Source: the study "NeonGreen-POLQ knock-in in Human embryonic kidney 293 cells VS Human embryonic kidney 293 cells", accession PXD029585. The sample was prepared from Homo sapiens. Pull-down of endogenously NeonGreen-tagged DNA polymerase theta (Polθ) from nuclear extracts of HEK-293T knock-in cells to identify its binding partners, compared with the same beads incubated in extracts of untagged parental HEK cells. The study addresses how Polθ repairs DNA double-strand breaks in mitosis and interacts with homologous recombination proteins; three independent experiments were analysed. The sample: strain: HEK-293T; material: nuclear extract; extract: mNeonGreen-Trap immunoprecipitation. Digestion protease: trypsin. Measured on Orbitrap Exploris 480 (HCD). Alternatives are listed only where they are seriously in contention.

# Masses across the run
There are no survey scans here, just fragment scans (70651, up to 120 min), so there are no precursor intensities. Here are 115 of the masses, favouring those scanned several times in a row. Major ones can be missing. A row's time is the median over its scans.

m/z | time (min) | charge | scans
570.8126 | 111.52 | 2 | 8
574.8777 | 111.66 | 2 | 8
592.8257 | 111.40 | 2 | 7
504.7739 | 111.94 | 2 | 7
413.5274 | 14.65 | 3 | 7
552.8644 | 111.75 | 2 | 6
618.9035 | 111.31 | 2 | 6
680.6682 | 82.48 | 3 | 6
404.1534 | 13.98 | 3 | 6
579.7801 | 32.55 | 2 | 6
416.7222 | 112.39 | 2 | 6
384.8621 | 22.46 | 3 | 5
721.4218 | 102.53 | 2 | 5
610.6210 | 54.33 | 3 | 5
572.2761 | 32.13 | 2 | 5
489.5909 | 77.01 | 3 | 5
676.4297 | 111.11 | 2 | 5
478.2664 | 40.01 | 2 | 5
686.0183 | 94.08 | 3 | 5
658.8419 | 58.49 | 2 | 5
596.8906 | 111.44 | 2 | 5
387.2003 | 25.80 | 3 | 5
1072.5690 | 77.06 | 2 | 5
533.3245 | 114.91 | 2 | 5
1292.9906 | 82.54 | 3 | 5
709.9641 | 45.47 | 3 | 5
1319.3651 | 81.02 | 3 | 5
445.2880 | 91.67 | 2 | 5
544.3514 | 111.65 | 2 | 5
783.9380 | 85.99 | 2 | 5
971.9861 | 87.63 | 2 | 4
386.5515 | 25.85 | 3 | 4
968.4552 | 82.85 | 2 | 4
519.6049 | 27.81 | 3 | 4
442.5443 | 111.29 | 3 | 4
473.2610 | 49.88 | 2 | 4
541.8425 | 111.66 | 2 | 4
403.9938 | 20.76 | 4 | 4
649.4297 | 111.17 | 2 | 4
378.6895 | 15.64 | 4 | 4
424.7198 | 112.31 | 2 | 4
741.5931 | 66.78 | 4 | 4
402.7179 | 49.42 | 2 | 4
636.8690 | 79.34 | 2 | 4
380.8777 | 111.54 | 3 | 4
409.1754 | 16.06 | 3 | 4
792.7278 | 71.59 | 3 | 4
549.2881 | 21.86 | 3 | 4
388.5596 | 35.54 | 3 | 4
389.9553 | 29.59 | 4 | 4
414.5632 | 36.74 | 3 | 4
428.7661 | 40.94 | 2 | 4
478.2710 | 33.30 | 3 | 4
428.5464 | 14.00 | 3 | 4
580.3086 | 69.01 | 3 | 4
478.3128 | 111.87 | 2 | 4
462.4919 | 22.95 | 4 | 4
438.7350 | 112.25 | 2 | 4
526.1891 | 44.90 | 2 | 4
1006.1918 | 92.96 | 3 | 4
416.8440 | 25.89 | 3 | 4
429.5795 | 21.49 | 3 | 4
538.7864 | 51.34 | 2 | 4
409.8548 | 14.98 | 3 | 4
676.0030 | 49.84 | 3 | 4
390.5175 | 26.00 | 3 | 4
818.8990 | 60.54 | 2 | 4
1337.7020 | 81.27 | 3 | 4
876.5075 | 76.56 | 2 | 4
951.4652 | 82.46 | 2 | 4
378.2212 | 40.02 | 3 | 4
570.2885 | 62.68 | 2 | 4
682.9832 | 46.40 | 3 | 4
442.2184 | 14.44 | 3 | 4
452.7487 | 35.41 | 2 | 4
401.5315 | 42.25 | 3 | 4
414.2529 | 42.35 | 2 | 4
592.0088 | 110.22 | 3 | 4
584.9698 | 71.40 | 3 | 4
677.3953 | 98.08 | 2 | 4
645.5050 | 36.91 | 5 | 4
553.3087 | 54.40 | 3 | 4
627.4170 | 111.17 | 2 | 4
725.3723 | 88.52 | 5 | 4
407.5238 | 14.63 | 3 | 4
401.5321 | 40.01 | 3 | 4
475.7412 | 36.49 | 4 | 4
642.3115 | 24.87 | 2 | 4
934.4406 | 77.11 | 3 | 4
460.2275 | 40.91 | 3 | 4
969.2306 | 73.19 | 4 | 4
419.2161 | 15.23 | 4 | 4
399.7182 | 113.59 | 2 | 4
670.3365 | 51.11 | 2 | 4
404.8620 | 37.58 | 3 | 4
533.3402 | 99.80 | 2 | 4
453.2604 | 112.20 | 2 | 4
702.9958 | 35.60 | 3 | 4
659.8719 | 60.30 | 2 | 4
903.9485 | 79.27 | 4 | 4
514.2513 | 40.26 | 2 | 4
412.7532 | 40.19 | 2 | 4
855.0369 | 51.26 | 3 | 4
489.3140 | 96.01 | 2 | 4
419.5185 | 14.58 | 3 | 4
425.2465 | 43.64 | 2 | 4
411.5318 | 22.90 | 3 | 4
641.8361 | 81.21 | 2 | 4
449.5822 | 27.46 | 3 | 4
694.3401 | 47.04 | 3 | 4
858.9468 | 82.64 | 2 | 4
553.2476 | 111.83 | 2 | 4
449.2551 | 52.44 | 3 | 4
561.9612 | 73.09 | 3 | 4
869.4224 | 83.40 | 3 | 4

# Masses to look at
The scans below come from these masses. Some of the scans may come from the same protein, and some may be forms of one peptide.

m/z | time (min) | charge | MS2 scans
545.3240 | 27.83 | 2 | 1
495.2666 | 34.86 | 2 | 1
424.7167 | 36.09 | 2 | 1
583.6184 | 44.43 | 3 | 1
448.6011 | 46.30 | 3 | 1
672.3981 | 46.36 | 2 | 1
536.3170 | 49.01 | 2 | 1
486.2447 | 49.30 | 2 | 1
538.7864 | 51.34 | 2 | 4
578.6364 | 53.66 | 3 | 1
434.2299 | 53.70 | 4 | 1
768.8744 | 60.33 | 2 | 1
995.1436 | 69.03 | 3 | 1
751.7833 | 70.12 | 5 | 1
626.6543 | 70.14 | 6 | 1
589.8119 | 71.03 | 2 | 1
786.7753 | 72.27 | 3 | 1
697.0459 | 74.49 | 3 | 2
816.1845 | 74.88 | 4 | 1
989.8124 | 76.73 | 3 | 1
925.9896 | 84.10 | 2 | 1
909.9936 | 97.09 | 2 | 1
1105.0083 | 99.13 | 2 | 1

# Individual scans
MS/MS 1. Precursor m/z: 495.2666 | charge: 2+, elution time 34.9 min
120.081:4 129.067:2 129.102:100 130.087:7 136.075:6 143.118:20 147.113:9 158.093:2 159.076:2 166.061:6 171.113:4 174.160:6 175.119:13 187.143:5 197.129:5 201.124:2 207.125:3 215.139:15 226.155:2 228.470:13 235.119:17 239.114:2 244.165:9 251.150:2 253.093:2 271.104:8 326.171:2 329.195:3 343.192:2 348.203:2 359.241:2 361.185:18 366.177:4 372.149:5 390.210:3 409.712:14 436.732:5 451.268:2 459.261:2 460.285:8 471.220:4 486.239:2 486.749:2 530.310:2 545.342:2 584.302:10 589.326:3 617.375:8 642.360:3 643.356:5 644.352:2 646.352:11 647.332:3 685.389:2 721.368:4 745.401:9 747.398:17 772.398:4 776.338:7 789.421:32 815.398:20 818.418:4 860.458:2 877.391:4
Call: EITGETALR
Estimated confidence: 90%
From: Integrator complex subunit 6-like (INTS6L, Q5JSJ4)
Explained peaks:
747.40	y7+
215.14	a2+
175.12	y1+
646.35	y6+
460.29	y4+
589.33	y5+
326.17	b3-H2O+
158.09	y1-NH3+
359.24	y3+
486.75	precursor-NH3++

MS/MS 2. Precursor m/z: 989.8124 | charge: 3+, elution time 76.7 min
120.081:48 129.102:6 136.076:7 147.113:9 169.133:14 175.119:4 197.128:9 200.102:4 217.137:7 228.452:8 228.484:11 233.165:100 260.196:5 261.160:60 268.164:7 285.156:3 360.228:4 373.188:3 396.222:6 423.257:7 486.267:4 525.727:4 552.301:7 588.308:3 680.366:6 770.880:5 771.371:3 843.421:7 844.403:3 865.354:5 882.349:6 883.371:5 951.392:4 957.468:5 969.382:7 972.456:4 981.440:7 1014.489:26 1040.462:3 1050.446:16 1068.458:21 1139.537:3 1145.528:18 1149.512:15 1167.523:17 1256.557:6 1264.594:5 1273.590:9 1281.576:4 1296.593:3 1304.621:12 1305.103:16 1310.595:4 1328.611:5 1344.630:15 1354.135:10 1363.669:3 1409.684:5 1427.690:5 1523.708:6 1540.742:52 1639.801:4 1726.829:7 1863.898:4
Call: FIVGQDEDSLHSVPVAQMGNYQEYLK
Estimated confidence: 99%
From: Integrator complex subunit 6-like (INTS6L, Q5JSJ4)
Explained peaks:
233.17	a2+
261.16	b2+
1540.74	y13+
120.08	imm. F
1014.49	y8+
1145.53	y9+
1344.63	y11+
169.13	VP-CO internal
1304.62	y23++
1354.14	y24++
197.13	VP internal
147.11	y1+
1273.59	y10+
423.26	y3+
268.16	PVA internal
843.42	y6+
1726.83	y15+
136.08	imm. Y
552.30	y4+
396.22	PVAQ internal
129.10	y1-H2O+
1523.71	y13-NH3+
1256.56	y10-NH3+
680.37	y5+
1409.68	b13-H2O+
1427.69	b13+
1264.59	b23-NH3++
1328.61	b12+
957.47	y7+
260.20	y2+
770.88	y13++
1863.90	y16+
360.23	b3+
1639.80	y14+
1310.60	b12-H2O+
200.10	AQ internal
285.16	VGQ internal
771.37	b7-H2O+

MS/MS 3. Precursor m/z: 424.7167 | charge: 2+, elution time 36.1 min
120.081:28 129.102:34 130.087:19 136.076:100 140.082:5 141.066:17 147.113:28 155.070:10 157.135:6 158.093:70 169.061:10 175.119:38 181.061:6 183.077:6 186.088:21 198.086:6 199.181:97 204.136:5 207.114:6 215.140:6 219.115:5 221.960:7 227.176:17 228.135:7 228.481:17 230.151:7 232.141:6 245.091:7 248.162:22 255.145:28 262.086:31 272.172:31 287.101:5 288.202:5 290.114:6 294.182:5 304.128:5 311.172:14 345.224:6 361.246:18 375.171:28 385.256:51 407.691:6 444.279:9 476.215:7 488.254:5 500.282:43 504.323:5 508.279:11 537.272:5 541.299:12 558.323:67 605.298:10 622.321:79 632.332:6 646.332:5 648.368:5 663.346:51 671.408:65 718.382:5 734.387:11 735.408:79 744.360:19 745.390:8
Call: NAYDIPR
Estimated confidence: 99%
From: Integrator complex subunit 6-like (INTS6L, Q5JSJ4) (or a close relative)
Explained peaks:
136.08	imm. Y
158.09	a2+
663.35	y5+
385.26	y3+
500.28	y4+
175.12	y1+
272.17	y2+
255.15	y2-NH3+
186.09	b2+
734.39	y6+
169.06	b2-NH3+
Probably mixed in: ILNM(+15.99)LTK, 2+, precursor 424.75. Ions: y1+ 147.11, b2+ 227.18, y2+ 248.16, y3+ 361.25, b4+ 488.25, y4+ 508.28, y5+ 622.32, y6+ 735.41

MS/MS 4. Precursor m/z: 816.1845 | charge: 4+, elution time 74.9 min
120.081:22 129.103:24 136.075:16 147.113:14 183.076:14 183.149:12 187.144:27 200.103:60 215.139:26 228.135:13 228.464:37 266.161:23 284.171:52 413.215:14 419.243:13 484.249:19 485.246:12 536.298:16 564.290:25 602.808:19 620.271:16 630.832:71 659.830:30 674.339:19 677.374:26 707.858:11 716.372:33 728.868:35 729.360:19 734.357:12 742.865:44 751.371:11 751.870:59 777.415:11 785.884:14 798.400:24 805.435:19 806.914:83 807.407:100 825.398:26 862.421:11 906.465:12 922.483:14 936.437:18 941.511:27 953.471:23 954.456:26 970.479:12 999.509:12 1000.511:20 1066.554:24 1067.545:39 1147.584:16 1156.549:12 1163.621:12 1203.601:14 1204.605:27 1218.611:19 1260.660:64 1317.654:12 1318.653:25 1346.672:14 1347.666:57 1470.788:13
Call: LTSTAGVQEELHLPLNSPLPGSELTKEPFR picked at isotope +1
Estimated confidence: 60%
From: Integrator complex subunit 6-like (INTS6L, Q5JSJ4), if the peptide is right
Explained peaks:
630.83	y11++
1260.66	y11+
187.14	a2+
941.51	y17++
215.14	b2+
120.08	imm. F
419.24	y3+
1470.79	y13+
1163.62	y10+
777.42	y6+

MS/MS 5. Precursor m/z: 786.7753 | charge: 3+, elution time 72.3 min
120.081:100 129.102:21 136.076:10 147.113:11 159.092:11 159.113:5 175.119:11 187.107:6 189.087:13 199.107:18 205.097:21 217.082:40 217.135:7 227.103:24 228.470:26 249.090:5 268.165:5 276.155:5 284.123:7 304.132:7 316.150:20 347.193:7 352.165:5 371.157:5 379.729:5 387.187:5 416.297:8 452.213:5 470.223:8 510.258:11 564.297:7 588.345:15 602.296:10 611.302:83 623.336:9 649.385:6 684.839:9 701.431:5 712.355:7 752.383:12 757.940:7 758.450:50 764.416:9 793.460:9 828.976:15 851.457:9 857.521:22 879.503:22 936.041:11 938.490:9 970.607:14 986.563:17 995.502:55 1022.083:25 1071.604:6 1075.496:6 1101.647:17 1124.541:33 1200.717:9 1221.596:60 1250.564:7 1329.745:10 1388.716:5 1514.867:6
Call: SEVATLTAAGKEVMLVGIGDKIR
Estimated confidence: 99%
From: ATP synthase F(1) complex subunit gamma, mitochondrial (ATP5F1C, P36542)
Explained peaks:
758.45	y7+
217.08	b2+
1022.08	y20++
857.52	y8+
879.50	y17++
316.15	b3+
1101.65	y10+
986.56	y19++
588.35	y5+
828.98	y16++
970.61	y9+
189.09	a2+
936.04	y18++
175.12	y1+
1329.75	y12+
1200.72	y11+
793.46	y15++
416.30	y3+
470.22	b5-H2O+
757.94	y14++
1071.60	y21++
1514.87	y14+
387.19	b4+
701.43	y6+
1388.72	b14+
379.73	y7++
Probably mixed in: FGFPEGSVELYAEK, 2+, precursor 786.88. Ions: y1+ 147.11, b2+ 205.10, y2+ 276.16, y3+ 347.19, b3+ 352.17, y4+ 510.26, y5+ 623.34, y6+ 752.38, y9+ 995.50, y10+ 1124.54, y11+ 1221.60

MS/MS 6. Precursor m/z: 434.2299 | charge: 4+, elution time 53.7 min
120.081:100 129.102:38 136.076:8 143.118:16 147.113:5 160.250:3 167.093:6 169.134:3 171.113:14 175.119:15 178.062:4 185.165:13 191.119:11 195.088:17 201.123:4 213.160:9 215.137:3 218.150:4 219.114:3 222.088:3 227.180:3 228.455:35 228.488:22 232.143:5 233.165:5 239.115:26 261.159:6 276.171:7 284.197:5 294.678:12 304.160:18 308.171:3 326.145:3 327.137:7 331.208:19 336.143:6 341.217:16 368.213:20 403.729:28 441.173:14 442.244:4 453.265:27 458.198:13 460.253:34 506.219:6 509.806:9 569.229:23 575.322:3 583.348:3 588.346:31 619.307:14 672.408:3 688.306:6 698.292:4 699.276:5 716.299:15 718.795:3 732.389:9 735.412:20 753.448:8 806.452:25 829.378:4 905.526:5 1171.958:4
Call: THSDQFLVAFKEVGR
Estimated confidence: 99%
From: ATP synthase F(1) complex subunit gamma, mitochondrial (ATP5F1C, P36542)
Explained peaks:
120.08	imm. F
460.25	y4+
588.35	y5+
403.73	y7++
453.27	y8++
239.12	b2+
806.45	y7+
569.23	b5+
735.41	y6+
368.21	y6++
331.21	y3+
143.12	VA-CO internal
175.12	y1+
716.30	b6+
441.17	b4+
171.11	VA internal
185.17	LV-CO internal
294.68	y5++
191.12	AF-CO internal
213.16	LV internal
509.81	y9++
276.17	FK internal
688.31	a6+
261.16	FL internal
699.28	b6-NH3+
284.20	LVA internal
233.17	FL-CO internal
905.53	y8+
232.14	y2+
698.29	b6-H2O+
442.24	y4-H2O+
829.38	b7+
326.15	b3+
583.35	y10++
219.11	AF internal

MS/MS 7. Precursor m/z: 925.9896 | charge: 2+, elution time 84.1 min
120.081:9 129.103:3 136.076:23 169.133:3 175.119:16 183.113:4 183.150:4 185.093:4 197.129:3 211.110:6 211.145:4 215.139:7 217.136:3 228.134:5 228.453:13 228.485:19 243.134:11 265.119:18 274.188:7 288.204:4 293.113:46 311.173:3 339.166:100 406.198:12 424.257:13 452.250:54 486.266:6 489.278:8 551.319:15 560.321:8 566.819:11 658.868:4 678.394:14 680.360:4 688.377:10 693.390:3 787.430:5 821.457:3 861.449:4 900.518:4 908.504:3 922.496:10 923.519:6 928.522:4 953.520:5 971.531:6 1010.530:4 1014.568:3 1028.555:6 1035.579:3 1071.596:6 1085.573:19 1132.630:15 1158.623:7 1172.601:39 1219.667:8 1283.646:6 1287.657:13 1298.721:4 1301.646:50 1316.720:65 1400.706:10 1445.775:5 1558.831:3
Call: YELEPSPLTQYILER
Estimated confidence: 90%
From: Integrator complex subunit 6-like (INTS6L, Q5JSJ4)
Explained peaks:
1316.72	y11+
293.11	b2+
136.08	imm. Y
265.12	a2+
175.12	y1+
1132.63	y9+
406.20	b3+
566.82	y9++
922.50	y7+
1219.67	y10+
1445.78	y12+
658.87	y11++
1298.72	y11-H2O+
1035.58	y8+
693.39	y5+
1558.83	y13+
821.46	y6+

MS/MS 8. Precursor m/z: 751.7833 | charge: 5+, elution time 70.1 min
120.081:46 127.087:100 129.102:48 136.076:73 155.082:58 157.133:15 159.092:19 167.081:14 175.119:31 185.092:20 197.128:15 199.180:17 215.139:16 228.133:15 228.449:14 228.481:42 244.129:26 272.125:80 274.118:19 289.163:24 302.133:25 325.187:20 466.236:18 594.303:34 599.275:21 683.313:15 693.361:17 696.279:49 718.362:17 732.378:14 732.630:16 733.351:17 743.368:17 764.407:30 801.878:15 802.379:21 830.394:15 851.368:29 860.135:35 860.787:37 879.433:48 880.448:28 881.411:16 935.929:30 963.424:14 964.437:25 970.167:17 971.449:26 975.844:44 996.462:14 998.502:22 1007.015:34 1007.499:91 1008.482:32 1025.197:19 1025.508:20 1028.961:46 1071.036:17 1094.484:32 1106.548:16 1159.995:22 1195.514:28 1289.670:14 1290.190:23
Call: GPPSASWFPSYPNLIKPTLVHTDATIIHDGHEEK
Estimated confidence: 90%
From: Integrator complex subunit 6-like (INTS6L, Q5JSJ4)
Explained peaks:
127.09	a2+
136.08	imm. Y
155.08	b2+
129.10	y1-H2O+
120.08	imm. F
975.84	y26+++
860.14	y23+++
1007.02	y18++
851.37	y7+
964.44	y8+
998.50	y18-NH3++
802.38	y14++ iso1
599.28	y5+
325.19	PNL internal
159.09	imm. W
733.35	y13++
1071.04	y19++
830.39	b8+
683.31	b7+
801.88	y14++
1289.67	y23++
996.46	b10-H2O+

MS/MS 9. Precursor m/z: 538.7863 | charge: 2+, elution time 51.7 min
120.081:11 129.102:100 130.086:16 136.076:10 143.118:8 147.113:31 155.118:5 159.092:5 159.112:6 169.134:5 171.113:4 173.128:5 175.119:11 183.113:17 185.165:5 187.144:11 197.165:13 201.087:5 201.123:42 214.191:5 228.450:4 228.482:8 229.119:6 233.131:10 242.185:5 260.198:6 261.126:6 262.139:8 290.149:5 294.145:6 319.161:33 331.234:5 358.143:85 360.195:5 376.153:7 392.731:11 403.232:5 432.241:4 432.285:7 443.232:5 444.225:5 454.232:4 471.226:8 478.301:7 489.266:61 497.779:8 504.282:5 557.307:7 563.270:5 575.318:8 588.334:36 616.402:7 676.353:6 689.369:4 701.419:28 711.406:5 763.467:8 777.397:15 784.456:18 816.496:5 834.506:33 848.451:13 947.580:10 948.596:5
Call: EVM(+15.99)LVGIGDK
Estimated confidence: 99%
From: ATP synthase F(1) complex subunit gamma, mitochondrial (ATP5F1C, P36542)
Explained peaks:
129.10	y1-H2O+
358.14	b3-H2O+
489.27	y5+
201.12	a2+
588.33	y6+
319.16	y3+
147.11	y1+
701.42	y7+
784.46	y8-CH4SO+
130.09	y1-NH3+
848.45	y8+
233.13	M(+15.99)L-CO internal
471.23	b4-H2O+
143.12	GI-CO internal
262.14	y2+
376.15	b3+
261.13	M(+15.99)L internal
229.12	b2+
360.20	VM(+15.99)L internal
171.11	GI internal
432.24	y4+
Probably mixed in: KIAFAITAIK, 2+, precursor 538.35. Ions: b2+ 242.19, y2+ 260.20, y3+ 331.23, y6+ 616.40, y7+ 763.47, b8+ 816.50, y8+ 834.51

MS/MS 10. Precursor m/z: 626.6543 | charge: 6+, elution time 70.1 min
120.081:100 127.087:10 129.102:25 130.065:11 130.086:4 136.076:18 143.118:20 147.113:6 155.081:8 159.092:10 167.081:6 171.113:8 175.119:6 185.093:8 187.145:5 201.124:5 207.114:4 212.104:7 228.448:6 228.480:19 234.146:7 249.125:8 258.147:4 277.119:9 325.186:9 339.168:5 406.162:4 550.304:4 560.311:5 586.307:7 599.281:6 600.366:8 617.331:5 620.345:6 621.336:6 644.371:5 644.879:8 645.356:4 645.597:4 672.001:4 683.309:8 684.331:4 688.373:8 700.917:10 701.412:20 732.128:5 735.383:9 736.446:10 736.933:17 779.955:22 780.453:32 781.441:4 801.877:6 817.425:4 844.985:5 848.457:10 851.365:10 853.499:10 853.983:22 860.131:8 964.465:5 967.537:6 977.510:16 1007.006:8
The same neutral mass as scan 8, at another charge and at about the same time. The peaks in common include scan 8's b2+, b7+, y5+, y7+, y14++, y18++ and y23+++.
Call: GPPSASWFPSYPNLIKPTLVHTDATIIHDGHEEK
Estimated confidence: 90%
From: Integrator complex subunit 6-like (INTS6L, Q5JSJ4)
Explained peaks:
120.08	imm. F
129.10	y1-H2O+
136.08	imm. Y
127.09	a2+
851.37	y7+
159.09	imm. W
325.19	PNL internal
683.31	b7+
1007.01	y18++
155.08	b2+
860.13	y23+++
147.11	y1+
801.88	y14++
599.28	y5+
964.47	y8+
339.17	b4+
258.15	y2-H2O+
130.09	y1-NH3+
Probably mixed in: FEELNADLFR, 2+, precursor 627.31. Ions: y1+ 175.12, b2+ 277.12, b3+ 406.16, y5+ 621.34, y6+ 735.38, y8+ 977.51

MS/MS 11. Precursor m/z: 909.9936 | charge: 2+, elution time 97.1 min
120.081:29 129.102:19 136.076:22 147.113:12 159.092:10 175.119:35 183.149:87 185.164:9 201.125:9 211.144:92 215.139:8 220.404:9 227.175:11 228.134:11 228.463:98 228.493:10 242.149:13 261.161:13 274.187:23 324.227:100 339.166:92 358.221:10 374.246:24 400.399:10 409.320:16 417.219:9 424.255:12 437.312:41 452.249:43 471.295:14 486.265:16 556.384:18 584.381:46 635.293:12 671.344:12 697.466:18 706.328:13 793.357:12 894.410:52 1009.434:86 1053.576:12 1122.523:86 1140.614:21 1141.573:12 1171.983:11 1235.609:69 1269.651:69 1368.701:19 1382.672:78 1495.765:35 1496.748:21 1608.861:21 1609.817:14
Call: PILLFLIDTSASMNQR
Estimated confidence: 99%
From: Integrator complex subunit 6-like (INTS6L, Q5JSJ4) (or a close relative)
Explained peaks:
324.23	b3+
211.14	b2+
183.15	a2+
1009.43	y9+
1122.52	y10+
1382.67	y12+
1235.61	y11+
894.41	y8+
584.38	b5+
437.31	b4+
175.12	y1+
1495.77	y13+
120.08	imm. F
374.25	LLF internal
1608.86	y14+
556.38	a5+
697.47	b6+
409.32	a4+
261.16	LF internal
706.33	y6+
793.36	y7+
635.29	y5+
227.18	IL internal
417.22	y3+

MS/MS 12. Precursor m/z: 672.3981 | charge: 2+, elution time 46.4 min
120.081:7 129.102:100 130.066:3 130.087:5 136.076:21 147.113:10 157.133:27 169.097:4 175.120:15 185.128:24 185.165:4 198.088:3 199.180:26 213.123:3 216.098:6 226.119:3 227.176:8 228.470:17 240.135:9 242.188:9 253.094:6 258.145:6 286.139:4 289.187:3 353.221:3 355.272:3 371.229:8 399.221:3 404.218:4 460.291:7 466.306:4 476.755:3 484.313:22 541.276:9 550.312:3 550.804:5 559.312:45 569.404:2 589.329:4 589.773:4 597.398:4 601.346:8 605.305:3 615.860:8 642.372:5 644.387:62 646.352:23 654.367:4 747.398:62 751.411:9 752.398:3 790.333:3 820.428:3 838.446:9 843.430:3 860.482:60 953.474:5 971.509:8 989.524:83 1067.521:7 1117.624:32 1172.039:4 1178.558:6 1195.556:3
Against scan 1, the neutral mass is about 354.26 Da heavier. Shared peaks include scan 1's y1+, y4+, y5+, y6+ and y7+.
Call: LLKEITGETALR
Estimated confidence: 99%
From: Integrator complex subunit 6-like (INTS6L, Q5JSJ4)
Explained peaks:
989.52	y9+
747.40	y7+
860.48	y8+
559.31	y10++
1117.62	y10+
199.18	a2+
646.35	y6+
484.31	b4+
175.12	y1+
240.14	KE-H2O internal
242.19	LK internal
615.86	y11++
371.23	LKE internal
971.51	y9-H2O+
227.18	b2+
460.29	y4+
258.15	KE internal
550.80	y10-NH3++
589.33	y5+
597.40	b5+
466.31	b4-H2O+
355.27	b3+
353.22	LKE-H2O internal
550.31	y10-H2O++
569.40	a5+
Probably mixed in: ALVNTTGYQNDSPLHDAAK, 3+, precursor 672.33. Ions: y1+ 147.11, b2+ 185.13, y3+ 289.19, y5+ 541.28, y7+ 751.41, y8+ 838.45, y9+ 953.47

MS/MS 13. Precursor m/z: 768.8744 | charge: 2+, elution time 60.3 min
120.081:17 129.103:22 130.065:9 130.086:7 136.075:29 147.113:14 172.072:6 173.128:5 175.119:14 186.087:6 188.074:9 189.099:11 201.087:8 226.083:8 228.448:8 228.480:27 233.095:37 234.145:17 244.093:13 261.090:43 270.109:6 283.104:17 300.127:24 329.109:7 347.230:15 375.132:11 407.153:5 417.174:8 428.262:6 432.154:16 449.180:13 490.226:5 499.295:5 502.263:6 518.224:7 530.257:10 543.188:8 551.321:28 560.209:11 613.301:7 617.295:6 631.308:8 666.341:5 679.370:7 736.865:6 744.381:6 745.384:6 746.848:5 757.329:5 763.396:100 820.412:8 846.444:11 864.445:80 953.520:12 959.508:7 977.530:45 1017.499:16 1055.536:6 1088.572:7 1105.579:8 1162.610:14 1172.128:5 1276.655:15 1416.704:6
Call: MENGQITPDGFLSK
Estimated confidence: 99%
From: Integrator complex subunit 6-like (INTS6L, Q5JSJ4)
Explained peaks:
763.40	y7+
864.45	y8+
977.53	y9+
261.09	b2+
233.10	a2+
551.32	y5+
129.10	y1-H2O+
120.08	imm. F
234.15	y2+
432.15	b4+
347.23	y3+
1276.66	y12+
1162.61	y11+
147.11	y1+
244.09	EN internal
846.44	y8-H2O+
375.13	b3+
560.21	b5+
530.26	PDGFL internal
543.19	b5-NH3+
1105.58	y10+
226.08	EN-H2O internal
417.17	PDGF internal
130.09	y1-NH3+
1088.57	y10-NH3+
959.51	y9-H2O+
270.11	PDG internal
617.30	PDGFLS internal
745.38	y7-H2O+
186.09	GQ internal
172.07	NG internal
666.34	y6+
757.33	b7-NH3+

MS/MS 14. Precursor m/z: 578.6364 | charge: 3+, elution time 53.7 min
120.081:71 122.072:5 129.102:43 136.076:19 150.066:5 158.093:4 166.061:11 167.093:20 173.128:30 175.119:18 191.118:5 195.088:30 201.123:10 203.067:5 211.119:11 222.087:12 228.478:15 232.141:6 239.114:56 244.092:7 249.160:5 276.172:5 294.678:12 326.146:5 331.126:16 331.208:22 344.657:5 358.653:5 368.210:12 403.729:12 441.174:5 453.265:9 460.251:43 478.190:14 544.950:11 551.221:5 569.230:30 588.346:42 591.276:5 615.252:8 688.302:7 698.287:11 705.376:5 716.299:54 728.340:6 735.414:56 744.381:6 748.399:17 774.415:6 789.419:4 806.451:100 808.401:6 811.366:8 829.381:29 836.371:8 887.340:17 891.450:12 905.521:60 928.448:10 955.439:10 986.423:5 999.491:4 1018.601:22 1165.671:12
Same neutral mass as scan 6, in a different charge state and at about the same time. The peaks in common include that scan's y5+, y5++, y6+, y6++, y7+, y7++, y8+ and y8++.
Call: THSDQFLVAFKEVGR
Estimated confidence: 99%
From: ATP synthase F(1) complex subunit gamma, mitochondrial (ATP5F1C, P36542)
Explained peaks:
806.45	y7+
120.08	imm. F
905.52	y8+
239.11	b2+
735.41	y6+
716.30	b6+
460.25	y4+
588.35	y5+
569.23	b5+
829.38	b7+
331.21	y3+
1018.60	y9+
175.12	y1+
748.40	y13++
331.13	SDQ internal
478.19	SDQF internal
403.73	y7++
368.21	y6++
1165.67	y10+
294.68	y5++
211.12	a2+
544.95	y14+++
698.29	b6-H2O+
928.45	b8+
453.27	y8++
811.37	b7-H2O+
688.30	a6+
244.09	DQ internal
232.14	y2+
276.17	FK internal
441.17	b4+
551.22	b5-H2O+
358.65	b6++
203.07	SD internal
326.15	b3+
158.09	y1-NH3+
999.49	b9+
789.42	y7-NH3+

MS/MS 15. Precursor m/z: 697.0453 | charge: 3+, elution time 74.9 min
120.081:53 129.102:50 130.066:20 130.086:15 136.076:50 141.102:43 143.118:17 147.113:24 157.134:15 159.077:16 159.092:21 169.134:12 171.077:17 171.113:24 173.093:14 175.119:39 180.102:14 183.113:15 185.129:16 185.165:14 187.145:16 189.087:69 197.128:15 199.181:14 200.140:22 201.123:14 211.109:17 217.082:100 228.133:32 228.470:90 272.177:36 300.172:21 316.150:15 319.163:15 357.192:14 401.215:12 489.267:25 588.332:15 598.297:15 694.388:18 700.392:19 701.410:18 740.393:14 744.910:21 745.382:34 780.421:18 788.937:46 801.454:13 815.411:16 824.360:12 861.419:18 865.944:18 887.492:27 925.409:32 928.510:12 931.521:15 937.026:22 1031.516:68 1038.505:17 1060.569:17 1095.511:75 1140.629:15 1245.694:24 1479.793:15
Compared with scan 5, the neutral mass is about 269.19 Da lighter. Shared peaks include that scan's b2+ and b3+. Moved by the same mass: scan 5's y5+ to 319.16 (y3+ here), y7+ to 489.27 (y5+ here), y8+ to 588.33 (y6+ here), y9+ to 701.41 (y7+ here), y11+ to 931.52 (y9+ here).
Call: SEVATLTAAGKEVMLVGIGDK
Estimated confidence: 99%
From: ATP synthase F(1) complex subunit gamma, mitochondrial (ATP5F1C, P36542)
Explained peaks:
217.08	b2+
189.09	a2+
129.10	y1-H2O+
228.13	GIG internal
887.49	y18++
489.27	y5+
147.11	y1+
1245.69	y12+
937.03	y19++
744.91	y15++
701.41	y7+
694.39	y14++
1060.57	y10+
316.15	b3+
319.16	y3+
588.33	y6+
931.52	y9+
130.09	y1-NH3+
801.45	y16++
928.51	y19-NH3++
Probably mixed in: LWGLTEM(+15.99)FPER, 2+, precursor 697.84. Ions: y1+ 175.12, b2+ 300.17, b3+ 357.19, y3+ 401.22, y6+ 824.36, y7+ 925.41, y9+ 1095.51

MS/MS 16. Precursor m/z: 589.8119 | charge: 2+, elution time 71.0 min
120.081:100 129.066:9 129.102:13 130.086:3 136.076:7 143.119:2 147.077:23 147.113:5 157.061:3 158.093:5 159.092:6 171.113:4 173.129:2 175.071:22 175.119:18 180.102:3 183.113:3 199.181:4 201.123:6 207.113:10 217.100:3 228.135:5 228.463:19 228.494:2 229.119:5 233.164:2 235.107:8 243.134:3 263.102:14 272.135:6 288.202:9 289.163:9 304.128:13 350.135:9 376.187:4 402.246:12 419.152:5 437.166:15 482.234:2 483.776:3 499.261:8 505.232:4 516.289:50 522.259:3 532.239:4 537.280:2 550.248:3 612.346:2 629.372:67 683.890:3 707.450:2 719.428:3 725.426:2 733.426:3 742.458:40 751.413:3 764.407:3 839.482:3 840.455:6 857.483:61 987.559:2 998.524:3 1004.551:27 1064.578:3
Call: SSFDLLNLNR
Estimated confidence: 99%
From: Integrator complex subunit 6-like (INTS6L, Q5JSJ4)
Explained peaks:
120.08	imm. F
629.37	y5+
857.48	y7+
516.29	y4+
742.46	y6+
1004.55	y8+
147.08	a2+
175.07	b2+
175.12	y1+
437.17	b4+
263.10	FD internal
304.13	b3-H2O+
402.25	y3+
207.11	SF-CO internal
350.14	SFD internal
289.16	y2+
235.11	SF internal
499.26	y4-NH3+
201.12	DL-CO internal
272.14	y2-NH3+
840.46	y7-NH3+
228.14	LN internal
419.15	b4-H2O+
229.12	DL internal
158.09	y1-NH3+
376.19	FDL internal
532.24	b5-H2O+
550.25	b5+
522.26	a5+
157.06	b2-H2O+
612.35	y5-NH3+
725.43	y6-NH3+

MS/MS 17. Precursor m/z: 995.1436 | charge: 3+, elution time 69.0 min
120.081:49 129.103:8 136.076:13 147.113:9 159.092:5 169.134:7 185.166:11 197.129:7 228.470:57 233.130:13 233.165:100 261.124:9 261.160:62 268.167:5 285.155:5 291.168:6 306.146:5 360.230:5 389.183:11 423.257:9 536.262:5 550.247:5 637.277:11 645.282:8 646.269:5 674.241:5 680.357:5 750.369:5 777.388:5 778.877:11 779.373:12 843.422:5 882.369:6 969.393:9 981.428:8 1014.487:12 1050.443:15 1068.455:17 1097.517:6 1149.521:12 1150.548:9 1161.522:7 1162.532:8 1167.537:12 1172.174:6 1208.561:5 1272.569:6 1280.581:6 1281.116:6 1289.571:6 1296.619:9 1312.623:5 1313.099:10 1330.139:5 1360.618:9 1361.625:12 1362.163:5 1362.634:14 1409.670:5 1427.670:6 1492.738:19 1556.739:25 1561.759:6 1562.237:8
Compared with scan 2, this peptide measures about 15.99 Da heavier. The peaks in common include scan 2's b2+, b3+, b13+, y1+, y3+, y5+, y6+ and y8+. Moved by the same mass, divided by the ion's charge: scan 2's y9+ to 1161.52, y10+ to 1289.57, y11+ to 1360.62, y13+ to 1556.74, y13++ to 778.88.
Call: FIVGQDEDSLHSVPVAQM(+15.99)GNYQEYLK
Estimated confidence: 99%
From: Integrator complex subunit 6-like (INTS6L, Q5JSJ4)
Explained peaks:
233.17	a2+
261.16	b2+
120.08	imm. F
1556.74	y13+
1492.74	y13-CH4SO+
1362.63	b24++
136.08	imm. Y
1014.49	y8+
1361.63	y11+ iso1
779.37	y13++ iso1
778.88	y13++
423.26	y3+
147.11	y1+
1296.62	y11-CH4SO+
1360.62	y11+
1162.53	y20++
129.10	y1-H2O+
1161.52	y9+
197.13	VP internal
169.13	VP-CO internal
1097.52	y9-CH4SO+
1272.57	y10-NH3+
1289.57	y10+
1427.67	b13+
360.23	b3+
843.42	y6+
285.16	VGQ internal
268.17	PVA internal
1409.67	b13-H2O+
680.36	y5+
1312.62	y23++

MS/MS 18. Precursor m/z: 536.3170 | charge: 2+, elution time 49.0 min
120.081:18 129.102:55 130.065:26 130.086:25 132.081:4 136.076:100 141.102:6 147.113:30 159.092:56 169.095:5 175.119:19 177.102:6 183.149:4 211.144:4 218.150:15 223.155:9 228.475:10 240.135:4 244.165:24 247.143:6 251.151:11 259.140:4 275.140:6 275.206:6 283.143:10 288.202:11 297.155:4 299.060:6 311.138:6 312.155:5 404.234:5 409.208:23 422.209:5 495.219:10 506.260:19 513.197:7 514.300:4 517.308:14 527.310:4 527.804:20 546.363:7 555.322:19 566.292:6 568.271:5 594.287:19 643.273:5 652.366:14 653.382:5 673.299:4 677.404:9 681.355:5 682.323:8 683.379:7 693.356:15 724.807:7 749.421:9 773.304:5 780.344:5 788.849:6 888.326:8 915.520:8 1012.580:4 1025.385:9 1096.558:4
Call: RGLLDQLTR
Estimated confidence: 90%
From: Integrator complex subunit 6-like (INTS6L, Q5JSJ4)
Explained peaks:
527.80	precursor-NH3++
555.32	b5+
175.12	y1+
517.31	y4+
915.52	y8+
683.38	b6+
527.31	precursor-H2O++
259.14	y2-NH3+
Probably mixed in: HIDEVVYPPPVDPK, 3+, precursor 535.61. Ions: y1+ 147.11, y2+ 244.17, b2+ 251.15, b4+ 495.22, b5+ 594.29, y6+ 652.37, b6+ 693.36

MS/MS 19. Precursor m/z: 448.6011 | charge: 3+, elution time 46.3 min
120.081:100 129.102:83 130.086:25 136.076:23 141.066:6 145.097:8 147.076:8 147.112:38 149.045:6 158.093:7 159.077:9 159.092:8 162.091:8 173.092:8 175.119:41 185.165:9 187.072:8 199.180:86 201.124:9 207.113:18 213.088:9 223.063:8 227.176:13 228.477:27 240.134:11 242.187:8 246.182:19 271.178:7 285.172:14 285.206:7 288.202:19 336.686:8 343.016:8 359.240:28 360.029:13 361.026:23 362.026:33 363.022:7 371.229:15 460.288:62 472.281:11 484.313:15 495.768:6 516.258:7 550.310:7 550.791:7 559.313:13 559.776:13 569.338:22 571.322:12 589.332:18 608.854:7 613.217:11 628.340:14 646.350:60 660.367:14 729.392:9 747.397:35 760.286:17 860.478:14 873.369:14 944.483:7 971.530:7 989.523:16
Same neutral mass as scan 12, in a different charge state and at about the same time. Recurring here: that scan's y1+, y4+, y5+, y6+, y7+, y8+, y9+ and y10++.
Call: LLKEITGETALR
Estimated confidence: 99%
From: Integrator complex subunit 6-like (INTS6L, Q5JSJ4)
Explained peaks:
199.18	a2+
460.29	y4+
646.35	y6+
175.12	y1+
747.40	y7+
359.24	y3+
288.20	y2+
589.33	y5+
989.52	y9+
371.23	LKE internal
484.31	b4+
628.34	y6-H2O+
860.48	y8+
227.18	b2+
559.31	y10++
571.32	y5-H2O+
729.39	y7-H2O+
159.08	TG internal
145.10	TA-CO internal
242.19	LK internal
187.07	GE internal
173.09	TA internal
550.31	y10-H2O++
158.09	y1-NH3+
271.18	y2-NH3+
141.07	TG-H2O internal

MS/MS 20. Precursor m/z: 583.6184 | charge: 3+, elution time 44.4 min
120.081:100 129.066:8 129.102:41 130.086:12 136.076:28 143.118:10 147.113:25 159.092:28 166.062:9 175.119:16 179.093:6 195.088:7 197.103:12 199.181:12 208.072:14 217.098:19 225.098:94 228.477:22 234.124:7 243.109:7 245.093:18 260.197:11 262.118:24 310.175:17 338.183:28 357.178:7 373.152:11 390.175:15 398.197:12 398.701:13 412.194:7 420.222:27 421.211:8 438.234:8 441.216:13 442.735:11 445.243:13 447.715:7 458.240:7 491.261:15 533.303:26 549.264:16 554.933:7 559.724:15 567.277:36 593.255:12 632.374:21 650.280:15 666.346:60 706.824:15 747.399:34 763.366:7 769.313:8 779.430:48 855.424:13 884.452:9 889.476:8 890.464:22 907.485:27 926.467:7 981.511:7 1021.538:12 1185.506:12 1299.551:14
Call: AGWKENHATFMSELK
Estimated confidence: 90%
From: Integrator complex subunit 6-like (INTS6L, Q5JSJ4)
Explained peaks:
120.08	imm. F
129.10	y1-H2O+
159.09	imm. W
147.11	y1+
855.42	y7+
130.09	y1-NH3+
260.20	y2+
129.07	b2+
447.72	b8++
412.19	b7++
926.47	y8+

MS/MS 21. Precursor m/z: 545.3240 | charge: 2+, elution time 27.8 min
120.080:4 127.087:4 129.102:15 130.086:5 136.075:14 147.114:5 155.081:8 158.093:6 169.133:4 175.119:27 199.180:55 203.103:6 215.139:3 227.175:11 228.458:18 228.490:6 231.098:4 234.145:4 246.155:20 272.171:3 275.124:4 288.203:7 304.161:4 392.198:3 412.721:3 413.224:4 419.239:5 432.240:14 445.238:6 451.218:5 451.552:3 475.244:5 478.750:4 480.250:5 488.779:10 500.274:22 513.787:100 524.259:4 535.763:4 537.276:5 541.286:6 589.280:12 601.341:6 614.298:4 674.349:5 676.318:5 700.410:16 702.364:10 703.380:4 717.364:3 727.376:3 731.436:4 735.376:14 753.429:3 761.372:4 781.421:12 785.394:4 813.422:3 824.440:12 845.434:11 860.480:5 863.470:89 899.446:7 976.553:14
Call: LIYVRPNSK
Estimated confidence: 99%
From: Integrator complex subunit 6-like (INTS6L, Q5JSJ4)
Explained peaks:
863.47	y7+
199.18	a2+
700.41	y6+
129.10	y1-H2O+
976.55	y8+
432.24	y7++
136.08	imm. Y
227.18	b2+
488.78	y8++
601.34	y5+
445.24	y4+
130.09	y1-NH3+
147.11	y1+
419.24	YVR internal
234.15	y2+

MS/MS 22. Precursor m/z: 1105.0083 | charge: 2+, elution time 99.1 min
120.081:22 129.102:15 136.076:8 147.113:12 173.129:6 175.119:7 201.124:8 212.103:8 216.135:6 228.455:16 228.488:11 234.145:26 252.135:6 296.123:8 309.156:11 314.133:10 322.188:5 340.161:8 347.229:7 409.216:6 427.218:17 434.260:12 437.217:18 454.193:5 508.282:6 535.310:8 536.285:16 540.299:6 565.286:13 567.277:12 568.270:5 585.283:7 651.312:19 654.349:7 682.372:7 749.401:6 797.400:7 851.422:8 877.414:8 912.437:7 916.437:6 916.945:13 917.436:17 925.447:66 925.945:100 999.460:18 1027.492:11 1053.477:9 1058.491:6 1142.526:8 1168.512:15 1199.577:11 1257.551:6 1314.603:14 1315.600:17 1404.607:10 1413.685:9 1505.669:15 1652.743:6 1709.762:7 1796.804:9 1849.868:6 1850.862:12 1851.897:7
Call: DLMPPNQVDSLSDDFTSLSK
Estimated confidence: 90%
From: Integrator complex subunit 6-like (INTS6L, Q5JSJ4)
Explained peaks:
925.95	y17++ iso1
925.45	y17++
234.15	y2+
120.08	imm. F
651.31	PPNQVD internal
437.22	PPNQ internal
999.46	y9+
1315.60	y12+ iso1
536.29	PPNQV internal
129.10	y1-H2O+
1314.60	y12+
916.95	y17-NH3++
1850.86	y17+ iso1
434.26	y4+
147.11	y1+
1199.58	y11+
309.16	PPN internal
1413.69	y13+
201.12	a2+
340.16	PNQ internal
877.41	b8-H2O+
535.31	y5+
347.23	y3+
912.44	y8+
682.37	y6+
797.40	y7+
216.14	y2-H2O+
1849.87	y17+
916.44	y17-H2O++

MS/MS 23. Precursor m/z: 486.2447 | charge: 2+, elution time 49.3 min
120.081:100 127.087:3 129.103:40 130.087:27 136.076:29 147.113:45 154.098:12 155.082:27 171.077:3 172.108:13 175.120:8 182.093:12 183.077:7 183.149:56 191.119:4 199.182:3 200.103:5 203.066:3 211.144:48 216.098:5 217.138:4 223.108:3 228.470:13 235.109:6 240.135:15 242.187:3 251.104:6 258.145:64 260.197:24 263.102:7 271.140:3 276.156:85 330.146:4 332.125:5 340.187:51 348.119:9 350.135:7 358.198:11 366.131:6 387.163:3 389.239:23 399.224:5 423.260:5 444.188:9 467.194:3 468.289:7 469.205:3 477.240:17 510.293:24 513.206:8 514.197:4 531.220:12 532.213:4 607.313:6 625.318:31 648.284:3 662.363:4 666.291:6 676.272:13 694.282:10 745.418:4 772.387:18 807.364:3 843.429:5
Call: QAFDSYLK
Estimated confidence: 99%
From: Integrator complex subunit 6-like (INTS6L, Q5JSJ4)
Explained peaks:
120.08	imm. F
147.11	y1+
129.10	y1-H2O+
625.32	y5+
136.08	imm. Y
130.09	y1-NH3+
260.20	y2+
510.29	y4+
772.39	y6+
477.24	precursor-H2O++
172.11	a2+
182.09	b2-H2O+
531.22	b5-H2O+
694.28	b6-H2O+
444.19	b4-H2O+
348.12	DSY-H2O internal
350.14	FDS internal
183.08	b2-NH3+
263.10	FD internal
366.13	DSY internal
251.10	SY internal
607.31	y5-H2O+
235.11	FD-CO internal
423.26	y3+
200.10	b2+
332.13	FDS-H2O internal
843.43	y7+
330.15	b3-NH3+
242.19	y2-H2O+
807.36	b7-H2O+
223.11	SY-CO internal
203.07	DS internal

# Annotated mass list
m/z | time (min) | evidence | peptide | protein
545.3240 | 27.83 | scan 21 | LIYVRPNSK | INTS6L
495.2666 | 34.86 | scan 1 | EITGETALR | INTS6L
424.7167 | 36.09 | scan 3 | NAYDIPR | INTS6L (or a close relative)
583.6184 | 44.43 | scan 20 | AGWKENHATFMSELK | INTS6L
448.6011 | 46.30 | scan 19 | LLKEITGETALR | INTS6L
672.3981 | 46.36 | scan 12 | LLKEITGETALR | INTS6L
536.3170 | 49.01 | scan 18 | RGLLDQLTR | INTS6L
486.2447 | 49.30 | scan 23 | QAFDSYLK | INTS6L
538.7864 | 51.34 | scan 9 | EVM(+15.99)LVGIGDK | ATP5F1C
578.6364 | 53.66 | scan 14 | THSDQFLVAFKEVGR | ATP5F1C
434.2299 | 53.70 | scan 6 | THSDQFLVAFKEVGR | ATP5F1C
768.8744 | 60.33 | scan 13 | MENGQITPDGFLSK | INTS6L
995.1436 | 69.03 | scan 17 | FIVGQDEDSLHSVPVAQM(+15.99)GNYQEYLK | INTS6L
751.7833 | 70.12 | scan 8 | GPPSASWFPSYPNLIKPTLVHTDATIIHDGHEEK | INTS6L
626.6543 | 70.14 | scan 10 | GPPSASWFPSYPNLIKPTLVHTDATIIHDGHEEK | INTS6L
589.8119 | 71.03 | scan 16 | SSFDLLNLNR | INTS6L
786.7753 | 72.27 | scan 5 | SEVATLTAAGKEVMLVGIGDKIR | ATP5F1C
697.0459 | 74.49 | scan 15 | SEVATLTAAGKEVMLVGIGDK | ATP5F1C
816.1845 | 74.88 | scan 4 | LTSTAGVQEELHLPLNSPLPGSELTKEPFR picked at isotope +1 (uncertain) | INTS6L, if the peptide is right
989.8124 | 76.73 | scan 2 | FIVGQDEDSLHSVPVAQMGNYQEYLK | INTS6L
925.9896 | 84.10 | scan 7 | YELEPSPLTQYILER | INTS6L
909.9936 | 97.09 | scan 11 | PILLFLIDTSASMNQR | INTS6L (or a close relative)
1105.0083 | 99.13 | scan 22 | DLMPPNQVDSLSDDFTSLSK | INTS6L

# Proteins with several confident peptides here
- Scans 1, 2, 3, 7, 8, 10, 11, 12, 13, 16, 17, 18, 19, 20, 21, 22 and 23: 14 peptides of Integrator complex subunit 6-like (INTS6L, Q5JSJ4). These scans cover residues 2-17, 64-78, 94-103, 271-279, 331-345, 414-421, 472-483, 511-526, 537-562, 648-695 and 707-726 of its 861 residues. 2 of the peptides could also come from a close relative. Scan 4 may belong here too.
- Scans 5, 6, 9, 14 and 15: 4 peptides of ATP synthase F(1) complex subunit gamma, mitochondrial (ATP5F1C, P36542). These scans cover residues 116-138 and 144-158 of its 298 residues.